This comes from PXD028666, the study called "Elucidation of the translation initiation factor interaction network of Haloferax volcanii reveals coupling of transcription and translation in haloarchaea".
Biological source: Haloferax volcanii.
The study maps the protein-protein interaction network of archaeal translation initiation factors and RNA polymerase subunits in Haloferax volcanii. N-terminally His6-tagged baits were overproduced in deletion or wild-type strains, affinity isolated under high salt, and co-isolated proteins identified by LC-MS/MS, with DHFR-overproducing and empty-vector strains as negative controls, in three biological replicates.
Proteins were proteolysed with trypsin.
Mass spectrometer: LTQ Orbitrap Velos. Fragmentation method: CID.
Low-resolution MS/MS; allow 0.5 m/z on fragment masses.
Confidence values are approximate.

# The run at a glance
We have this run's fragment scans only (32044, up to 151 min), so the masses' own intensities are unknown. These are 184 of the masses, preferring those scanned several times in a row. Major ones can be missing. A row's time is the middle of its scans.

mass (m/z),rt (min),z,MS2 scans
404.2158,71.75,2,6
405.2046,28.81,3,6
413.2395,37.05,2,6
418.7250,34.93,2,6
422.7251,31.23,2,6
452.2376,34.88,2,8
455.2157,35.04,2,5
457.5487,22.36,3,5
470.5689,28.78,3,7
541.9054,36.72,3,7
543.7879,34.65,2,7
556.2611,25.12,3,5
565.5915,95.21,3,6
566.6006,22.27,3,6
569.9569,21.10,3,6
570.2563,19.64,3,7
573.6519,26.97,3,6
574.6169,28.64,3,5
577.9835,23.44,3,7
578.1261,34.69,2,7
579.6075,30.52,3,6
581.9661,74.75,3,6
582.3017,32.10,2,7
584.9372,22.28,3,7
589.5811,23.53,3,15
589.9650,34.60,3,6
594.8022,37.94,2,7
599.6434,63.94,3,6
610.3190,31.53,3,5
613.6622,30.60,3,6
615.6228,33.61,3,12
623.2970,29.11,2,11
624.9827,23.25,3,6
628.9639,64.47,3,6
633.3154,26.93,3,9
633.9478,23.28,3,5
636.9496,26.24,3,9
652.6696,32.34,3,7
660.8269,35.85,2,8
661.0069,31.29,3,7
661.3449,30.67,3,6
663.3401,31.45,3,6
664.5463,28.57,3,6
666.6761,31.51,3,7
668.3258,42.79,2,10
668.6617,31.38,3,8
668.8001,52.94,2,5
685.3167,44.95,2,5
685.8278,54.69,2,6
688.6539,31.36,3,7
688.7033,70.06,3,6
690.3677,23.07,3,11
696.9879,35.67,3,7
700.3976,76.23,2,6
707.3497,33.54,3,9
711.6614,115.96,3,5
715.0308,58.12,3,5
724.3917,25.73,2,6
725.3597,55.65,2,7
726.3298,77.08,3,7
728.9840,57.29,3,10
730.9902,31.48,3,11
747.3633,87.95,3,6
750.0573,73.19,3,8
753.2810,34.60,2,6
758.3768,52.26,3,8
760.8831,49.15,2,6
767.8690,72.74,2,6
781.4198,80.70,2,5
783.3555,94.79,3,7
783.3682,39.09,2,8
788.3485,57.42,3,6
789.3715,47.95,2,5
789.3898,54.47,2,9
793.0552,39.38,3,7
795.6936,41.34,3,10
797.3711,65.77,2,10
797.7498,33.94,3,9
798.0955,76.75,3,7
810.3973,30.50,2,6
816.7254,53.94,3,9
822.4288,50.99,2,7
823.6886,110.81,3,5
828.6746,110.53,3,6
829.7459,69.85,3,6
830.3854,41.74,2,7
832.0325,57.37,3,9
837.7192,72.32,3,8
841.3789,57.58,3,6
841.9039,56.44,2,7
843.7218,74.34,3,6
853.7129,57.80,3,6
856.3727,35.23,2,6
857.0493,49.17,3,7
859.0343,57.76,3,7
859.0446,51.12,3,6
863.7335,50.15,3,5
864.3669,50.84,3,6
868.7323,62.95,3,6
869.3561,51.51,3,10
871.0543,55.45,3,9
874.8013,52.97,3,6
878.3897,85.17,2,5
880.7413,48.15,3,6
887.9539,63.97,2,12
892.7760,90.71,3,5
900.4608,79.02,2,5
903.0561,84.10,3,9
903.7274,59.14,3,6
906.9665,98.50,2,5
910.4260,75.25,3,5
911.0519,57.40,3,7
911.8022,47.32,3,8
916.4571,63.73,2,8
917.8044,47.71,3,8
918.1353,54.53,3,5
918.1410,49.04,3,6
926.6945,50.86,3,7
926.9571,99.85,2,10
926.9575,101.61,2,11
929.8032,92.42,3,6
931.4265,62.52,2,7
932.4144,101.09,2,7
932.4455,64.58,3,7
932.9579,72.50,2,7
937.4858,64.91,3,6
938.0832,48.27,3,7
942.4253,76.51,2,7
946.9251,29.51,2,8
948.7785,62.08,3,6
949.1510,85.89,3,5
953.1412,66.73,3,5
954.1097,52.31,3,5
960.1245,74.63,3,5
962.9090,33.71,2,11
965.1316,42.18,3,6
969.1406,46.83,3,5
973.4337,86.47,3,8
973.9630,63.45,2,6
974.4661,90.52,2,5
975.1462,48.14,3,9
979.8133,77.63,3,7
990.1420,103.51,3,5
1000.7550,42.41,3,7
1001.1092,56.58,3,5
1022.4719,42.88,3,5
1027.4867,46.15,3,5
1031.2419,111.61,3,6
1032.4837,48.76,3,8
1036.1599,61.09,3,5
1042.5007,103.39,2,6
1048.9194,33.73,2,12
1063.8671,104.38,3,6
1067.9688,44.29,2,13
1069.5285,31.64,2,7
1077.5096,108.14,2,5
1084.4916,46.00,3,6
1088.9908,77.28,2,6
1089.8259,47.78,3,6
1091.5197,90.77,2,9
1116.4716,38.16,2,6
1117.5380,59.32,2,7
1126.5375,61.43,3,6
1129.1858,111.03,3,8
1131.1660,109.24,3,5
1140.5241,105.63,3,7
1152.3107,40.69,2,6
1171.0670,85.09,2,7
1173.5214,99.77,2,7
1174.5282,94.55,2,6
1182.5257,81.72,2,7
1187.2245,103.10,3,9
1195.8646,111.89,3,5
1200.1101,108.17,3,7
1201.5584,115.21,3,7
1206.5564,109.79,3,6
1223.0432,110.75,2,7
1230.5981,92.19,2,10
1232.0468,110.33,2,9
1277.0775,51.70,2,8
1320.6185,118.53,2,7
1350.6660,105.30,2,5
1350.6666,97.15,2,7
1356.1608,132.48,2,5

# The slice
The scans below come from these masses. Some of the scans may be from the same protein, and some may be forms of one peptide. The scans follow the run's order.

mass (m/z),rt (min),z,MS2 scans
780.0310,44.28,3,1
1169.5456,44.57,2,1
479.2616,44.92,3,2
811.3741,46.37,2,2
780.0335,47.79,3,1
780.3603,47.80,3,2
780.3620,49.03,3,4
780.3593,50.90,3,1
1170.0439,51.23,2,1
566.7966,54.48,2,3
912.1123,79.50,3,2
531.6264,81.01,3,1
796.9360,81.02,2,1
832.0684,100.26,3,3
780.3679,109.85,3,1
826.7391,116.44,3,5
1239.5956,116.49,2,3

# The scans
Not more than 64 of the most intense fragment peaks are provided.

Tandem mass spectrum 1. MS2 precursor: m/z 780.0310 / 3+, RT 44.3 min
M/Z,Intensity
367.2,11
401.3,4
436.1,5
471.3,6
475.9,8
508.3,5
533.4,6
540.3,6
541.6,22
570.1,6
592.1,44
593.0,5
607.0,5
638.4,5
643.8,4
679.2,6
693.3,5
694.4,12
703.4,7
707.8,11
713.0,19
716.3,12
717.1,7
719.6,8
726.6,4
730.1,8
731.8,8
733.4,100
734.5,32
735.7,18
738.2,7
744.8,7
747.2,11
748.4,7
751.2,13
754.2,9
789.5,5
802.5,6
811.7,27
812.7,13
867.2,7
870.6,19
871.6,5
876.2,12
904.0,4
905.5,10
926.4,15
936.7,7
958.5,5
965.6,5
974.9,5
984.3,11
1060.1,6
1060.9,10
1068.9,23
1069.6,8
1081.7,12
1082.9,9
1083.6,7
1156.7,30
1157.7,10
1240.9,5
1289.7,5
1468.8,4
First choice: TTGNNTKFYETPNHPFQGER, 99%
From: Small ribosomal subunit protein uS4 (rps4, A0A558G966)
Peak annotations: 367.2: y6²⁺, 436.1: y7²⁺, 541.6: y9²⁺ or y13³⁺, 592.1: y10²⁺, 713.0: y18³⁺, 733.4: y6, 734.5: y6+i, 738.2: y12²⁺, 802.5: y13-H2O²⁺, 811.7: y13²⁺, 870.6: y7, 871.6: y7+i, 926.4: y15²⁺, 1068.9: y18²⁺, 1081.7: y9, 1156.7: b10, 1157.7: b10+i, 1468.8: b13

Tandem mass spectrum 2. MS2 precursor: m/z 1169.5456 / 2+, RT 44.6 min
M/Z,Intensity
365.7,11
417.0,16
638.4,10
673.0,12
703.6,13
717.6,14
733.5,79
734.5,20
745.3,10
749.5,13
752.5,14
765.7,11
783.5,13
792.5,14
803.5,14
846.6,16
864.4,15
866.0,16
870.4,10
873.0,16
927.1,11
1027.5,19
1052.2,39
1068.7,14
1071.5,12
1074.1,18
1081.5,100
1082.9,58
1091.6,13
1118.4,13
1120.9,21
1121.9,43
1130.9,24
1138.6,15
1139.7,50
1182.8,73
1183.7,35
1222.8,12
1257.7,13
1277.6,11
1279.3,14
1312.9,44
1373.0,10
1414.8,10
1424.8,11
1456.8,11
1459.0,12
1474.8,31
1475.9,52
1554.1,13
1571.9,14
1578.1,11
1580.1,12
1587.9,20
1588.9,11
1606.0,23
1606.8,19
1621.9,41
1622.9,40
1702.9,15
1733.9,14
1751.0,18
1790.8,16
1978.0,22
Same neutral mass as scan 1, in a different charge state and at about the same time. The peaks in common include that scan's y6, y7, y9 and y18²⁺.
First choice: TTGNNTKFYETPNHPFQGER, 99%
From: Small ribosomal subunit protein uS4 (rps4, A0A558G966)
Peak annotations: 717.6: b7, 733.5: y6, 734.5: y6+i, 846.6: b8-H2O, 864.4: b8, 870.4: y7, 1027.5: b9, 1068.7: y18²⁺, 1081.5: y9, 1082.9: b19²⁺, 1138.6: b10-H2O, 1139.7: b10-NH3, 1182.8: y10, 1183.7: y10+i, 1257.7: b11, 1456.8: y12-H2O, 1474.8: y12, 1587.9: b14-H2O, 1606.0: b14, 1621.9: y13, 1622.9: y13+i, 1702.9: b15, 1978.0: b17

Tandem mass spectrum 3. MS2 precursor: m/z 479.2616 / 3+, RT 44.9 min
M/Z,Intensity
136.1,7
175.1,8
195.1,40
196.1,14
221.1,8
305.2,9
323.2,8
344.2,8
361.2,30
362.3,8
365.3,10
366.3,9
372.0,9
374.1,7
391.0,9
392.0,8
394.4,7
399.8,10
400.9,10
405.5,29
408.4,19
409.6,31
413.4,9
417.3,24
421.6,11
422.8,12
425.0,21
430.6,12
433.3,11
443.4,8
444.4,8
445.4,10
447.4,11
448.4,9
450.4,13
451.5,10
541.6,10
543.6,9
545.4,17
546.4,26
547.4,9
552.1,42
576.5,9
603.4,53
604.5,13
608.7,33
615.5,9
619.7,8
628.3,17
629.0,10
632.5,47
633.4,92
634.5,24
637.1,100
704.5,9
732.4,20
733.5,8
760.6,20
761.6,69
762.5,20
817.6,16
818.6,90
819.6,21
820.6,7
First choice: YGLKNKEELWR, 99%
From: Small ribosomal subunit protein uS4 (rps4, A0A558G966)
Peak annotations: 175.1: y1, 221.1: b2, 361.2: y2, 362.3: y2+i, 408.4: b7-H2O²⁺, 417.3: b7²⁺, 552.1: y8²⁺, 576.5: b5, 603.4: y4, 604.5: y4+i, 608.7: y9²⁺, 637.1: y10²⁺, 704.5: b6, 732.4: y5, 733.5: y5+i

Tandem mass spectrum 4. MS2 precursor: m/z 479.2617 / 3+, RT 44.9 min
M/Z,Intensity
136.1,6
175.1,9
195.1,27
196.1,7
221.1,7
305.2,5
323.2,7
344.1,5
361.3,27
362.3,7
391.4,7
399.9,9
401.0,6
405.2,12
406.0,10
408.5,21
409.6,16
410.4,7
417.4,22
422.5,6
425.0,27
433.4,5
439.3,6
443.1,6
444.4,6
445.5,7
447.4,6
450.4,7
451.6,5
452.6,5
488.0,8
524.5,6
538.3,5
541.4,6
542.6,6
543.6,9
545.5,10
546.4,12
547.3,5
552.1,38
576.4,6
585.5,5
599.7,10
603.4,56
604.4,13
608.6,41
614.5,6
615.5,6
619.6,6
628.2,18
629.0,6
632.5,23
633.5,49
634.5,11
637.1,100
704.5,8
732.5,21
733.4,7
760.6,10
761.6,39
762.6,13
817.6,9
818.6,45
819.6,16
The same precursor as scan 3 and at about the same time. Recurring here: scan 3's b7²⁺, y1, y2, y4, y5, y8²⁺, y9²⁺ and y10²⁺.
First choice: YGLKNKEELWR, 99%
From: Small ribosomal subunit protein uS4 (rps4, A0A558G966)
Peak annotations: 175.1: y1, 221.1: b2, 361.3: y2, 362.3: y2+i, 408.5: b7-H2O²⁺, 417.4: b7²⁺, 425.0: y10³⁺, 444.4: b4-H2O, 488.0: y7²⁺, 538.3: b9²⁺, 552.1: y8²⁺, 576.4: b5, 603.4: y4, 604.4: y4+i, 608.6: y9²⁺, 637.1: y10²⁺, 704.5: b6, 732.5: y5, 733.4: y5+i

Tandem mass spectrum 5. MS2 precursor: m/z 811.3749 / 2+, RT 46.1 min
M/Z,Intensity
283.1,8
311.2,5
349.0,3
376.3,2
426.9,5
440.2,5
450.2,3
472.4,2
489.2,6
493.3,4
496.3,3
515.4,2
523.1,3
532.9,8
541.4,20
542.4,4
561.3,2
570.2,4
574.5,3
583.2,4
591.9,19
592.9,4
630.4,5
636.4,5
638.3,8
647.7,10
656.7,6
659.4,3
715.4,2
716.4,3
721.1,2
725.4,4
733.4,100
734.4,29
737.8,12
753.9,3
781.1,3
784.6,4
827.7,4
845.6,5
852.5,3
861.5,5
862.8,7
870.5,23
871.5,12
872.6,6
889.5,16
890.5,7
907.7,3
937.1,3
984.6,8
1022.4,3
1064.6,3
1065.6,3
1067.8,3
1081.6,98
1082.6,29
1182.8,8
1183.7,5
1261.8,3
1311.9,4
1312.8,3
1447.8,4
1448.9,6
Relative to scan 1, the neutral mass is about 716.34 Da lighter. Recurring here: that scan's y6, y7, y9, y10²⁺ and y12²⁺. Shifted by that mass: scan 1's b10 to 440.2 (b3 here).
First choice: FYETPNHPFQGER, 99%
From: Small ribosomal subunit protein uS4 (rps4, A0A558G966)
Peak annotations: 311.2: b2, 440.2: b3, 472.4: y4-NH3, 489.2: y4, 541.4: b4, 542.4: b4+i, 591.9: y10²⁺, 636.4: y5, 638.3: b5, 715.4: y6-H2O, 716.4: y6-NH3, 733.4: y6, 734.4: y6+i, 737.8: y12²⁺, 852.5: y7-H2O, 870.5: y7, 871.5: y7+i, 889.5: b7, 890.5: b7+i, 984.6: y8, 1064.6: y9-NH3, 1065.6: y9-NH3+i, 1081.6: y9, 1082.6: y9+i, 1182.8: y10, 1183.7: y10+i, 1261.8: b10, 1447.8: b12

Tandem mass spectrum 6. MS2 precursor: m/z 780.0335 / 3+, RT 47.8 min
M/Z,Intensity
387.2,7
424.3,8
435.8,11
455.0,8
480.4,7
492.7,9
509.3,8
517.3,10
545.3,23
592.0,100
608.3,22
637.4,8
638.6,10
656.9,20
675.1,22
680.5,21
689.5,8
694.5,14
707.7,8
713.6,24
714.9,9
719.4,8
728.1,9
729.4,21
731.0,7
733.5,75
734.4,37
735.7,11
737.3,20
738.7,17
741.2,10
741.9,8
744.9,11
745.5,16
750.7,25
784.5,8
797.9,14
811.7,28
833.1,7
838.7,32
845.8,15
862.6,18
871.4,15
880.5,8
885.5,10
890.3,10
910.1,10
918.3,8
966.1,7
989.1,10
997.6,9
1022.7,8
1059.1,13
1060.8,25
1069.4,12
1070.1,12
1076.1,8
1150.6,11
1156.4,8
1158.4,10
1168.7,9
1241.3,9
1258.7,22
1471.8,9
Same precursor as scan 1, but 4 min later. Recurring here: scan 1's b10, y6, y7²⁺, y10²⁺ and y13²⁺.
First choice: TTGNNTKFYETPNHPFQGER, 90%
From: Small ribosomal subunit protein uS4 (rps4, A0A558G966)
Peak annotations: 435.8: y7²⁺, 492.7: y8²⁺ or y12³⁺, 592.0: y10²⁺, 733.5: y6, 734.4: y6+i, 811.7: y13²⁺, 1156.4: b10

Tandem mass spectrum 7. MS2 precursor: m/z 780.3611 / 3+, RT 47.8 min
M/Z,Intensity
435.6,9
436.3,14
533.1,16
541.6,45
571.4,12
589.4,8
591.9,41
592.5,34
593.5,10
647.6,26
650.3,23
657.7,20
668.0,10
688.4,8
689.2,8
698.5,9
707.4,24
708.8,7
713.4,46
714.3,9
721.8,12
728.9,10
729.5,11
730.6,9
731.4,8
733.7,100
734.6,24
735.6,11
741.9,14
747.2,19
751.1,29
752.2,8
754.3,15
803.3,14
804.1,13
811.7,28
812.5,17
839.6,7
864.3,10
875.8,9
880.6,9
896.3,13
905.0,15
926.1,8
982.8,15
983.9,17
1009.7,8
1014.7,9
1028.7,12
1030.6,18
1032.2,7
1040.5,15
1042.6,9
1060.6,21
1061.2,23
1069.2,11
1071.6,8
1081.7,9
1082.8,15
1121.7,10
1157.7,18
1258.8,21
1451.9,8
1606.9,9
First choice: TTGNNTKFYETPN(deam)HPFQGER, 45%; or TTGNNTKFYETPNHPFQ(deam)GER, 20%; or TTGN(deam)NTKFYETPNHPFQGER, 10%; or something unlisted, 25%
Same sequence; the site is what is uncertain.
From: Small ribosomal subunit protein uS4 (rps4, A0A558G966), if the peptide is right
Peak annotations under the best match: 541.6: y13³⁺ or y9²⁺, 589.4: b6, 591.9: y10²⁺, 713.4: y18³⁺, 733.7: y6, 734.6: y6+i, 864.3: b8, 875.8: y14²⁺, 926.1: b16²⁺, 983.9: y16²⁺, 1040.5: y17²⁺, 1069.2: y18²⁺

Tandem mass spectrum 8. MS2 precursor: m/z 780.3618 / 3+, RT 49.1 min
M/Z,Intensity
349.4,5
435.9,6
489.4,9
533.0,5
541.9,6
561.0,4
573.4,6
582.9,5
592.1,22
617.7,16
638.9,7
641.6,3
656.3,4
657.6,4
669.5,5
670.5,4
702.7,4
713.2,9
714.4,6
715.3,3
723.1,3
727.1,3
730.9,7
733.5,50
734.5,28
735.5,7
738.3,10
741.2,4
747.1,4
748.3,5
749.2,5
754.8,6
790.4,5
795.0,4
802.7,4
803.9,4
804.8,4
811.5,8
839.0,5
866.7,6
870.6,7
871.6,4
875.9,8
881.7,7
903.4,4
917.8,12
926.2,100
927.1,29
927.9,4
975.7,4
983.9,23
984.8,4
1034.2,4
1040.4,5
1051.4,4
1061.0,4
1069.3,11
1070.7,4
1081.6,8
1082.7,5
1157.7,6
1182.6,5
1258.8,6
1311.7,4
Against scan 6, the neutral mass is about 0.98 Da heavier. The peaks in common include scan 6's y6, y7²⁺, y10²⁺ and y13²⁺.
First choice: TTGNN(deam)TKFYETPNHPFQGER, 70%; or TTGN(deam)NTKFYETPNHPFQGER, 10%; or something unlisted, 20%
Same sequence; the site is what is uncertain.
From: Small ribosomal subunit protein uS4 (rps4, A0A558G966)
Peak annotations under the best match: 435.9: y7²⁺, 489.4: y4, 573.4: b6-NH3, 592.1: y10²⁺, 617.7: y15³⁺ or b16³⁺, 713.2: y18³⁺, 733.5: y6, 734.5: y6+i, 738.3: y12²⁺, 811.5: y13²⁺, 870.6: y7, 871.6: y7+i, 875.9: y14²⁺, 926.2: y15²⁺ or b16²⁺, 983.9: y16²⁺, 1069.3: y18²⁺, 1081.6: y9, 1082.7: y9+i, 1157.7: b10, 1182.6: y10, 1258.8: b11, 1311.7: y11

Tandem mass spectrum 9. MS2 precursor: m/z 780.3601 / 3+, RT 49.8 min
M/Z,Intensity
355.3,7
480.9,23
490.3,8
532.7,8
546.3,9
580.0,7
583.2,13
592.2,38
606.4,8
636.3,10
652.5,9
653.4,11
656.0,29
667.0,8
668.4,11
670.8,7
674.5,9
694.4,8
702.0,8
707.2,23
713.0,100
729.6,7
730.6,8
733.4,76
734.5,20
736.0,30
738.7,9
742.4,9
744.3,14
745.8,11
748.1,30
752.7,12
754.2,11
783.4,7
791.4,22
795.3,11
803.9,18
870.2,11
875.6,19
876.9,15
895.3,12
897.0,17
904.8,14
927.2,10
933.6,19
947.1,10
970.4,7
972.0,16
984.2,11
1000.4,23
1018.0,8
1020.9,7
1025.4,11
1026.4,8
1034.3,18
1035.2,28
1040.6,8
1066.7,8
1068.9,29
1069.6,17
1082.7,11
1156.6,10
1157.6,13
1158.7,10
First choice: TTGNNTKFYETPN(deam)HPFQGER, 40%; or TTGN(deam)NTKFYETPNHPFQGER, 25%; or TTGNN(deam)TKFYETPNHPFQGER, 25%
Same sequence; the site is what is uncertain.
From: Small ribosomal subunit protein uS4 (rps4, A0A558G966)
Peak annotations under the best match: 592.2: y10²⁺, 636.3: y5, 713.0: y18³⁺, 733.4: y6, 734.5: y6+i, 738.7: y12²⁺, 803.9: b14²⁺, 1040.6: y17²⁺, 1068.9: y18²⁺, 1156.6: b10

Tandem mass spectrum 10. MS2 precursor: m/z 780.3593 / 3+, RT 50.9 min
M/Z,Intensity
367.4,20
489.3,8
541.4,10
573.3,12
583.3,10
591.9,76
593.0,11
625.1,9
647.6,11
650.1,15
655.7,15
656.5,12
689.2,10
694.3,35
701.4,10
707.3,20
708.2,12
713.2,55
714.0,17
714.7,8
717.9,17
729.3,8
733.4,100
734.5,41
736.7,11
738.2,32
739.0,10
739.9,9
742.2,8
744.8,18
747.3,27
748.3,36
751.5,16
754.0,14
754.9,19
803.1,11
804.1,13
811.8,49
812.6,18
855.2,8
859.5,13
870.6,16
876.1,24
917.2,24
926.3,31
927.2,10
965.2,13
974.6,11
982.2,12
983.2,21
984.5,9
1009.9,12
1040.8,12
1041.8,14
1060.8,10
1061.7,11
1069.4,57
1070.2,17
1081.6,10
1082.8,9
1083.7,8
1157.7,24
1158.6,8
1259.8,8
First choice: TTGN(deam)NTKFYETPNHPFQGER, 35%; or TTGNN(deam)TKFYETPNHPFQGER, 25%; or something unlisted, 40%
Same sequence; the site is what is uncertain.
From: Small ribosomal subunit protein uS4 (rps4, A0A558G966), if the peptide is right
Peak annotations under the best match: 367.4: y6²⁺, 489.3: y4 or b5, 541.4: y9²⁺ or y13³⁺, 573.3: b6-NH3, 591.9: y10²⁺, 694.3: y17³⁺, 701.4: b7-NH3, 713.2: y18³⁺, 733.4: y6, 734.5: y6+i, 738.2: y12²⁺, 804.1: b14²⁺, 811.8: y13²⁺, 870.6: y7, 917.2: b16-H2O²⁺ or y15-H2O²⁺, 926.3: y15²⁺ or b16²⁺, 983.2: y16²⁺, 1040.8: y17²⁺, 1069.4: y18²⁺, 1081.6: y9, 1082.8: y9+i, 1157.7: b10, 1158.6: b10+i

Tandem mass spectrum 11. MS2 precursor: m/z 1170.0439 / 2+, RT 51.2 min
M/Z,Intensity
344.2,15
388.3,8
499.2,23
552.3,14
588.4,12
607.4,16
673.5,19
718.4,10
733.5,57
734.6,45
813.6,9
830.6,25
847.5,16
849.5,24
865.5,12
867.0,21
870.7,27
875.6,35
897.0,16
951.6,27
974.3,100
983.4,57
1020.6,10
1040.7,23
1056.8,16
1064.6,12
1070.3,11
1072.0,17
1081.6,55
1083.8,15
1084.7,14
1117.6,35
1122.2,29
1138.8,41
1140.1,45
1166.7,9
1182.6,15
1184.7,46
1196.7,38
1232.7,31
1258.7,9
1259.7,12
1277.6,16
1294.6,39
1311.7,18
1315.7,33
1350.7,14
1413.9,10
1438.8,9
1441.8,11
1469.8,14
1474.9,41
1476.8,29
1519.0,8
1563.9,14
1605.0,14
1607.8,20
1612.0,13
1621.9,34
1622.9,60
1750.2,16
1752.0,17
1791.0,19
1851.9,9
First choice: TTGN(deam)NTKFYETPNHPFQGER, 50%; or TTGNN(deam)TKFYETPNHPFQGER, 45%
Same sequence; the site is what is uncertain.
From: Small ribosomal subunit protein uS4 (rps4, A0A558G966)
Peak annotations under the best match: 718.4: b7, 733.5: y6, 847.5: b8-H2O, 865.5: b8, 870.7: y7, 875.6: y14²⁺, 983.4: y16²⁺, 1040.7: y17²⁺, 1064.6: y9-NH3, 1081.6: y9, 1182.6: y10, 1258.7: b11, 1311.7: y11, 1441.8: a13, 1469.8: b13, 1474.9: y12, 1621.9: y13

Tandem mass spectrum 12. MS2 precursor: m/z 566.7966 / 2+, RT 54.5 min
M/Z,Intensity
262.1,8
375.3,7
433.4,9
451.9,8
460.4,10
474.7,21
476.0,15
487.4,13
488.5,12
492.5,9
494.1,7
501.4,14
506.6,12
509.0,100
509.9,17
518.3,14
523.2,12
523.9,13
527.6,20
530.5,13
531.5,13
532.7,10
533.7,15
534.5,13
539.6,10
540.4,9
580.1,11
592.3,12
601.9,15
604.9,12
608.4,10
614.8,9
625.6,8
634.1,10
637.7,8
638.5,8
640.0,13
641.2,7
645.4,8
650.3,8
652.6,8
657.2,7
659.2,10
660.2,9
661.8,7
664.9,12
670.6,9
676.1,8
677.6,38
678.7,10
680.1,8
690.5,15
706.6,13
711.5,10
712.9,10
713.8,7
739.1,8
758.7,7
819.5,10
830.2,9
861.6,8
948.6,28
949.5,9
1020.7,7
First choice: IAQ(deam)ESDLLSR, 90%
From: Small ribosomal subunit protein uS4 (rps4, A0A558G966)
Peak annotations: 262.1: y2, 375.3: y3, 530.5: b5, 645.4: b6, 690.5: y6, 819.5: y7, 948.6: y8, 949.5: y8+i

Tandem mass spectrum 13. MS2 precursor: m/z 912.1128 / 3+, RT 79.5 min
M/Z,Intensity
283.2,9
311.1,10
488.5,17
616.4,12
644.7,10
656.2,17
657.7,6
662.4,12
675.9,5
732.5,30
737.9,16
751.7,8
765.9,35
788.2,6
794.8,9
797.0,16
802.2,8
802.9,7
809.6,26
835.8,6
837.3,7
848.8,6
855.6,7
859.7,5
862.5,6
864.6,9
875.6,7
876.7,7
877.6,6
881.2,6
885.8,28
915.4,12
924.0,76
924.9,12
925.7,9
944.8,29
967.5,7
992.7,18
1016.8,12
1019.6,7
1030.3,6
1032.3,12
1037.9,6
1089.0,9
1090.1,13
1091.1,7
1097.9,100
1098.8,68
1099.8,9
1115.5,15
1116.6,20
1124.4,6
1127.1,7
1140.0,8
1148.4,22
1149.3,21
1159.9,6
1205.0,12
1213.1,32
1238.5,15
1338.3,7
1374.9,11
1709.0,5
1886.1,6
First choice: FYETPNHPFQGERIAQESDLLSR, 90%
From: Small ribosomal subunit protein uS4 (rps4, A0A558G966)
Peak annotations: 283.2: a2, 311.1: b2, 488.5: y4, 616.4: y16³⁺, 644.7: y11²⁺, 732.5: y19³⁺, 765.9: y20³⁺, 885.8: b15-H2O²⁺ or b15-NH3²⁺, 924.0: y16²⁺, 1089.0: y19-NH3²⁺ or y19-H2O²⁺, 1097.9: y19²⁺, 1116.6: b9-NH3, 1124.4: b19²⁺, 1148.4: y20²⁺

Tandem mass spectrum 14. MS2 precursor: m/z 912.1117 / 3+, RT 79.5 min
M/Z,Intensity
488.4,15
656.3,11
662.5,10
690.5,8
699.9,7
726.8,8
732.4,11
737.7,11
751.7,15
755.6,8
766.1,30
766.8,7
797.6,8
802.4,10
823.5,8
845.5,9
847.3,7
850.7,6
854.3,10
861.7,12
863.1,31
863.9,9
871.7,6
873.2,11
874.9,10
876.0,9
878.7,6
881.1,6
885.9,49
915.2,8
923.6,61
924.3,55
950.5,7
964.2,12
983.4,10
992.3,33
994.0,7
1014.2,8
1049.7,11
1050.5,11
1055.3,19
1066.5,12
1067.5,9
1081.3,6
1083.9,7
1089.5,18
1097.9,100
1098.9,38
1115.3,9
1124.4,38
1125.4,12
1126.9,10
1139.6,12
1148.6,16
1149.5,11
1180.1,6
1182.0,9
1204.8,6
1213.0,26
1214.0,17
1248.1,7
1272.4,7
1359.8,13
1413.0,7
Same precursor as scan 13 and at about the same time. The peaks in common include that scan's b19²⁺, y4, y16²⁺, y19²⁺ and y20³⁺.
First choice: FYETPNHPFQGERIAQESDLLSR, 99%
From: Small ribosomal subunit protein uS4 (rps4, A0A558G966)
Peak annotations: 488.4: y4, 690.5: y6, 737.7: y13²⁺, 766.1: y20³⁺, 802.4: b13²⁺ or y7-NH3, 854.3: b22³⁺, 863.1: y22³⁺, 874.9: y15²⁺, 885.9: b15-H2O²⁺ or b15-NH3²⁺, 923.6: y16²⁺, 992.3: y17²⁺, 1014.2: b17-H2O²⁺, 1066.5: b18²⁺, 1097.9: y19²⁺, 1124.4: b19²⁺, 1213.0: y21²⁺

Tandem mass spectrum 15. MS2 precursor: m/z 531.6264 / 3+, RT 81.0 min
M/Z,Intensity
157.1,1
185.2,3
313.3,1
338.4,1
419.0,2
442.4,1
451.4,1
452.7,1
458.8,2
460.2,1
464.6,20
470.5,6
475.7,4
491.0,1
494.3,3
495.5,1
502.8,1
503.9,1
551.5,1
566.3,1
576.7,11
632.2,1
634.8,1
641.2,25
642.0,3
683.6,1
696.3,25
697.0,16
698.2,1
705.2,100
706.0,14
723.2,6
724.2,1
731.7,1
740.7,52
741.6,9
First choice: IAQESDLLSRYGLK, 99%
From: Small ribosomal subunit protein uS4 (rps4, A0A558G966)
Peak annotations: 185.2: b2, 419.0: y7²⁺, 475.7: y8²⁺, 494.3: y13³⁺, 576.7: y10²⁺, 641.2: y11²⁺, 696.3: y12-H2O²⁺ or y12-NH3²⁺, 705.2: y12²⁺, 740.7: y13²⁺

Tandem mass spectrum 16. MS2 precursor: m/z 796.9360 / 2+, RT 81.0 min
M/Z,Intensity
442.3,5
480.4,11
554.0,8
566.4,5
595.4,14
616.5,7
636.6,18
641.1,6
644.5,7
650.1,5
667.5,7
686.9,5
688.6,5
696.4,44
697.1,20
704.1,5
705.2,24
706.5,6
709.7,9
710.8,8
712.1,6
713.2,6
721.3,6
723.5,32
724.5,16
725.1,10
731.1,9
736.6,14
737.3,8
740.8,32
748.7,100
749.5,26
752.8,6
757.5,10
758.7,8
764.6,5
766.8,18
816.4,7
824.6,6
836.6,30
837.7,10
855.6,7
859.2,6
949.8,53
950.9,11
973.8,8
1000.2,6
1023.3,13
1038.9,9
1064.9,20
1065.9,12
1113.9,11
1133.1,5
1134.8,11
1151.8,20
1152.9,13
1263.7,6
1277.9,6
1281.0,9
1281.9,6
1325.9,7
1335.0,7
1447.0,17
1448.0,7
The same neutral mass as scan 15, at another charge and at about the same time. The peaks in common include that scan's y11²⁺, y12²⁺ and y13²⁺.
First choice: IAQESDLLSRYGLK, 99%
From: Small ribosomal subunit protein uS4 (rps4, A0A558G966)
Peak annotations: 442.3: b4, 480.4: y4, 616.5: a6, 636.6: y5, 641.1: y11²⁺, 644.5: b6, 667.5: b12²⁺, 705.2: y12²⁺, 706.5: y6-NH3, 723.5: y6, 724.5: y6+i, 740.8: y13²⁺, 757.5: b7, 836.6: y7, 837.7: y7+i, 949.8: y8, 950.9: y8+i, 1064.9: y9, 1065.9: y9+i, 1134.8: y10-NH3, 1151.8: y10, 1152.9: y10+i, 1281.0: y11, 1281.9: y11+i, 1447.0: b13, 1448.0: b13+i

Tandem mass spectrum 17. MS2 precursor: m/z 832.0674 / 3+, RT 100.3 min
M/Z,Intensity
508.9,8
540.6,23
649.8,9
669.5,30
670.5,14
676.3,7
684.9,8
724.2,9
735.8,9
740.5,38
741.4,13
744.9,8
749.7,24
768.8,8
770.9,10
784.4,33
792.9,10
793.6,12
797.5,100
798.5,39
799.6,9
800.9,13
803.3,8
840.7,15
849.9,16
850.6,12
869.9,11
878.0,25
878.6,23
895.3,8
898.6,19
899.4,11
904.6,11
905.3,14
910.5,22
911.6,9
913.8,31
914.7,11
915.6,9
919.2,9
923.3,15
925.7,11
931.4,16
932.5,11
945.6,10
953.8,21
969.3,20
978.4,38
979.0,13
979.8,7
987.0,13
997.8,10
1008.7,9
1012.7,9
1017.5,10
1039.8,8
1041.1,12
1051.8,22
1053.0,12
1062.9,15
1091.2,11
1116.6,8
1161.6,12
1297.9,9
First choice: RLLGEAQGDVEEAESLGAEFM(ox)AR, 99%
From: Small ribosomal subunit protein uS4 (rps4, A0A558G966)
Peak annotations: 669.5: y5, 670.5: y5+i, 684.9: b13²⁺, 740.5: y6, 741.4: y6+i, 749.7: b14²⁺, 792.9: b15²⁺, 797.5: y7, 798.5: y7+i, 849.9: b16²⁺, 878.0: b17²⁺, 910.5: y8, 911.6: y8+i, 913.8: b18²⁺, 978.4: b19²⁺, 1039.8: b10, 1051.8: b20²⁺

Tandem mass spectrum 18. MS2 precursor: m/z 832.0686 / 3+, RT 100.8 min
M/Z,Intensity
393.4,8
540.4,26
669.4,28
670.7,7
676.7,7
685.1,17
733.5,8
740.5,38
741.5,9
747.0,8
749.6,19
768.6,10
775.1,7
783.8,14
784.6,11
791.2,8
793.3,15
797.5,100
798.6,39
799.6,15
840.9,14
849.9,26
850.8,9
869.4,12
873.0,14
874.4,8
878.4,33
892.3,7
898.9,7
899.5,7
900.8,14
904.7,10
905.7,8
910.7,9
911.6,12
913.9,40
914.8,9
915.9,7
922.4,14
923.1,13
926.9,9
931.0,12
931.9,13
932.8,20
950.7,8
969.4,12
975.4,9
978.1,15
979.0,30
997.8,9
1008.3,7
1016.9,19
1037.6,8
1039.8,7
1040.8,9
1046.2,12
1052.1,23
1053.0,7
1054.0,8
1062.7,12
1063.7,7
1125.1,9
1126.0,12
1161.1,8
The same precursor as scan 17. The peaks in common include scan 17's b16²⁺, b17²⁺, b18²⁺, b19²⁺, y5, y6, y7 and y8.
First choice: RLLGEAQGDVEEAESLGAEFM(ox)AR, 99%
From: Small ribosomal subunit protein uS4 (rps4, A0A558G966)
Peak annotations: 393.4: y3, 540.4: y4, 669.4: y5, 685.1: b13²⁺, 740.5: y6, 741.5: y6+i, 749.6: b14²⁺, 768.6: b7, 793.3: b15²⁺, 797.5: y7, 798.6: y7+i, 849.9: b16²⁺, 878.4: b17²⁺, 910.7: y8, 913.9: b18²⁺, 978.1: b19²⁺, 1039.8: b10, 1125.1: b21²⁺

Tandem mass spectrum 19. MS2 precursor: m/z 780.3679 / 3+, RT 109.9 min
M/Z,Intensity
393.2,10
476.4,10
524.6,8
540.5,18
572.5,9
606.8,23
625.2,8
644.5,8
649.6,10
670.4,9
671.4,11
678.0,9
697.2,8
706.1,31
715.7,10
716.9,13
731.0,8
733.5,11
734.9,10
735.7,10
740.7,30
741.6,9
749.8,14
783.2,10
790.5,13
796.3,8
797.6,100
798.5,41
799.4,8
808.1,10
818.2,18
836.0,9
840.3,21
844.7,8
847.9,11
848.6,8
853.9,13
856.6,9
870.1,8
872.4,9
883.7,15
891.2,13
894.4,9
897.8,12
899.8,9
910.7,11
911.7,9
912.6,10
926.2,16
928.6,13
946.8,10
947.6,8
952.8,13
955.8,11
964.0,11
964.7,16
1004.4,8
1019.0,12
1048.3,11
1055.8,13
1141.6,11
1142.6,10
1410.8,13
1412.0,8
First choice: LLGEAQGDVEEAESLGAEFM(ox)AR isolated at M+1, 90%
From: Small ribosomal subunit protein uS4 (rps4, A0A558G966)
Peak annotations: 540.5: y4, 706.1: b14-H2O²⁺, 740.7: y6, 741.6: y6+i, 797.6: y7, 798.5: y7+i, 883.7: b9, 910.7: y8, 1141.6: b11, 1142.6: b11+i

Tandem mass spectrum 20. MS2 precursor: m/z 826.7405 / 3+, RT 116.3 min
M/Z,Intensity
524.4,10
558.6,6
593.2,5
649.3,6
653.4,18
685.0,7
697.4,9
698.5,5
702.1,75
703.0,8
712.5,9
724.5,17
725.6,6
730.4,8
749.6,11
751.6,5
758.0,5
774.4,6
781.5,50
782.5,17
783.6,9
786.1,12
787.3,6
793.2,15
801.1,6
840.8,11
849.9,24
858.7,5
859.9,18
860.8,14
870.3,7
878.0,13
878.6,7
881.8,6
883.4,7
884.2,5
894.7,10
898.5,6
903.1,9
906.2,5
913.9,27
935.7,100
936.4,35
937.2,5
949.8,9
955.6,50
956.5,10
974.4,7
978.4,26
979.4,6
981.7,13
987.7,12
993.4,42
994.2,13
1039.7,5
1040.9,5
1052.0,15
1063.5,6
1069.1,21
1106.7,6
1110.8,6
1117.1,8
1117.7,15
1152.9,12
Compared with scan 17, the neutral mass is about 15.98 Da lighter. Shared peaks include scan 17's b13²⁺, b14²⁺, b15²⁺, b16²⁺, b17²⁺, b18²⁺, b19²⁺ and b20²⁺. Moved by the same mass: scan 17's y5 to 653.4, y6 to 724.5, y7 to 781.5, y8 to 894.7.
First choice: RLLGEAQGDVEEAESLGAEFMAR, 90%
From: Small ribosomal subunit protein uS4 (rps4, A0A558G966)
Peak annotations: 524.4: y4, 653.4: y5, 685.0: b13²⁺, 724.5: y6, 725.6: y6+i, 749.6: b14²⁺, 781.5: y7, 782.5: y7+i, 793.2: b15²⁺, 849.9: b16²⁺, 878.0: b17²⁺, 894.7: y8, 913.9: b18²⁺, 955.6: y18²⁺, 978.4: b19²⁺, 981.7: y9, 1039.7: b10, 1052.0: b20²⁺, 1117.1: b21²⁺, 1152.9: b22²⁺ or y22-H2O²⁺

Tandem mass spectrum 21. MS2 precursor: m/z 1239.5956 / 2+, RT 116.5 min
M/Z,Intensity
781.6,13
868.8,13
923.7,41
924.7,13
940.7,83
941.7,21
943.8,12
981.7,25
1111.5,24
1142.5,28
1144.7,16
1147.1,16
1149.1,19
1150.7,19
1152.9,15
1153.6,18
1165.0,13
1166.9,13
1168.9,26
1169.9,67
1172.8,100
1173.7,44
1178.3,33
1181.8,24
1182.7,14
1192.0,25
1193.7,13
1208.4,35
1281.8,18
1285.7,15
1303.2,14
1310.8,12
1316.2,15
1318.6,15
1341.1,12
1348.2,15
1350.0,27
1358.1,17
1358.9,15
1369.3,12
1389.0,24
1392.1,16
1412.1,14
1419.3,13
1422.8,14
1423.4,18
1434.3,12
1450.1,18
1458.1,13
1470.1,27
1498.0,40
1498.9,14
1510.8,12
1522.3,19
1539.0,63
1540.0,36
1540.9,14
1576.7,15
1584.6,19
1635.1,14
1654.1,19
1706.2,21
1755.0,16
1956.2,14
First choice: RLLGEAQGDVEEAESLGAEFMAR, 90%
From: Small ribosomal subunit protein uS4 (rps4, A0A558G966)
Peak annotations: 781.6: y7, 923.7: b9-NH3, 924.7: b9-NH3+i, 940.7: b9, 941.7: b9+i, 981.7: y9, 1150.7: b11-H2O, 1152.9: b22²⁺ or y22-H2O²⁺, 1168.9: b11, 1181.8: y11, 1182.7: y11+i, 1310.8: y12, 1422.8: y13-NH3, 1498.0: b14, 1498.9: b14+i, 1539.0: y14, 1540.0: y14+i, 1654.1: y15, 1755.0: b17

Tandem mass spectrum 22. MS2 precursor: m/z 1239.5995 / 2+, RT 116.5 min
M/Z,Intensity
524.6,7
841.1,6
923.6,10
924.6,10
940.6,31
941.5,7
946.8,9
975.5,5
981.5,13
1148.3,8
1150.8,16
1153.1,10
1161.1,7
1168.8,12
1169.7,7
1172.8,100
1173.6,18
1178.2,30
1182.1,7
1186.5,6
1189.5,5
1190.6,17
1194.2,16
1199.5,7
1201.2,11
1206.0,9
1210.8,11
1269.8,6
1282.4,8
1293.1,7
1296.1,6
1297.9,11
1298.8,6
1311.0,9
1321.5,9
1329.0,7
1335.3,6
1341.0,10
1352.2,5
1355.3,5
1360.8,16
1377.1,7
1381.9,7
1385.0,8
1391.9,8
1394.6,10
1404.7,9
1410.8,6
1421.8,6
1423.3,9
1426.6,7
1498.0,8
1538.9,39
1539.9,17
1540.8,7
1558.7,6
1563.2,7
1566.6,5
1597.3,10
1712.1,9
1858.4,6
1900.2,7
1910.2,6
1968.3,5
Same precursor as scan 21 and at about the same time. Recurring here: scan 21's b9, b11, b14, y9, y12 and y14.
First choice: RLLGEAQGDVEEAESLGAEFMAR, 90%
From: Small ribosomal subunit protein uS4 (rps4, A0A558G966)
Peak annotations: 524.6: y4, 923.6: b9-NH3, 940.6: b9, 941.5: b9+i, 946.8: y18-H2O²⁺, 981.5: y9, 1150.8: b11-H2O, 1168.8: b11, 1169.7: b11+i, 1269.8: a12, 1297.9: b12, 1298.8: b12+i, 1311.0: y12, 1421.8: y13-H2O, 1498.0: b14, 1538.9: y14, 1539.9: y14+i

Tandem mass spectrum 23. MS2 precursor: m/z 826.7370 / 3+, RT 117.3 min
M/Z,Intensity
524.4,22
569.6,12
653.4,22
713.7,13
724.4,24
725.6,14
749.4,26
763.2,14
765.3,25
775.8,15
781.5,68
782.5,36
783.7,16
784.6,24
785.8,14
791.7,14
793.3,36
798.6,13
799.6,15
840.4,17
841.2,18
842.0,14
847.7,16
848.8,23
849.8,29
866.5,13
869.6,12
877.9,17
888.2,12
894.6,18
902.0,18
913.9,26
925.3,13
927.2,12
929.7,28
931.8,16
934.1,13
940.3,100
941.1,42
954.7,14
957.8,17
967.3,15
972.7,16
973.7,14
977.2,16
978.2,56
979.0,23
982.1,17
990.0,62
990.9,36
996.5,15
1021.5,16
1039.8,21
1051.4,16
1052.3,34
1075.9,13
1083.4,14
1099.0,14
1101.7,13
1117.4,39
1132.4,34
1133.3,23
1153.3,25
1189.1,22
Same precursor as scan 20. Recurring here: that scan's b16²⁺, b19²⁺, b21²⁺, y4, y5, y6, y7 and y8.
First choice: RLLGEAQGDVEEAESLGAEFMAR, 99%
From: Small ribosomal subunit protein uS4 (rps4, A0A558G966)
Peak annotations: 524.4: y4, 653.4: y5, 724.4: y6, 749.4: b14²⁺, 781.5: y7, 782.5: y7+i, 793.3: b15²⁺, 849.8: b16²⁺, 894.6: y8, 940.3: b9, 978.2: b19²⁺, 1117.4: b21²⁺

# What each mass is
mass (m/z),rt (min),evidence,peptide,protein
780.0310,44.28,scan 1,TTGNNTKFYETPNHPFQGER,rps4
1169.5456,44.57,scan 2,TTGNNTKFYETPNHPFQGER,rps4
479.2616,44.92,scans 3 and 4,YGLKNKEELWR,rps4
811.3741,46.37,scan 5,FYETPNHPFQGER,rps4
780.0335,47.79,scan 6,TTGNNTKFYETPNHPFQGER,rps4
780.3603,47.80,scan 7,TTGNNTKFYETPN(deam)HPFQGER (only a guess),"rps4, if the peptide is right"
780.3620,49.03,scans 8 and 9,TTGNN(deam)TKFYETPNHPFQGER (site uncertain),rps4
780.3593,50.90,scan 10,TTGN(deam)NTKFYETPNHPFQGER (only a guess),"rps4, if the peptide is right"
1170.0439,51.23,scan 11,TTGN(deam)NTKFYETPNHPFQGER (site uncertain),rps4
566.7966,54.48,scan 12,IAQ(deam)ESDLLSR,rps4
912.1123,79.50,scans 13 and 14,FYETPNHPFQGERIAQESDLLSR,rps4
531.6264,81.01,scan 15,IAQESDLLSRYGLK,rps4
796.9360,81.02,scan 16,IAQESDLLSRYGLK,rps4
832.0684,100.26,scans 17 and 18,RLLGEAQGDVEEAESLGAEFM(ox)AR,rps4
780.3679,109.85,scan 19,LLGEAQGDVEEAESLGAEFM(ox)AR isolated at M+1,rps4
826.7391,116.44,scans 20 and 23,RLLGEAQGDVEEAESLGAEFMAR,rps4
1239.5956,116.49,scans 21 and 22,RLLGEAQGDVEEAESLGAEFMAR,rps4

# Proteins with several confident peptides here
- Scans 1, 2, 3, 4, 5, 6, 8, 9, 11, 12, 13, 14, 15, 16, 17, 18, 19, 20, 21, 22 and 23: 8 peptides of Small ribosomal subunit protein uS4 (rps4, A0A558G966). These scans cover residues 2-42 and 56-78 of its 175 residues. Scans 7 and 10 may belong here too.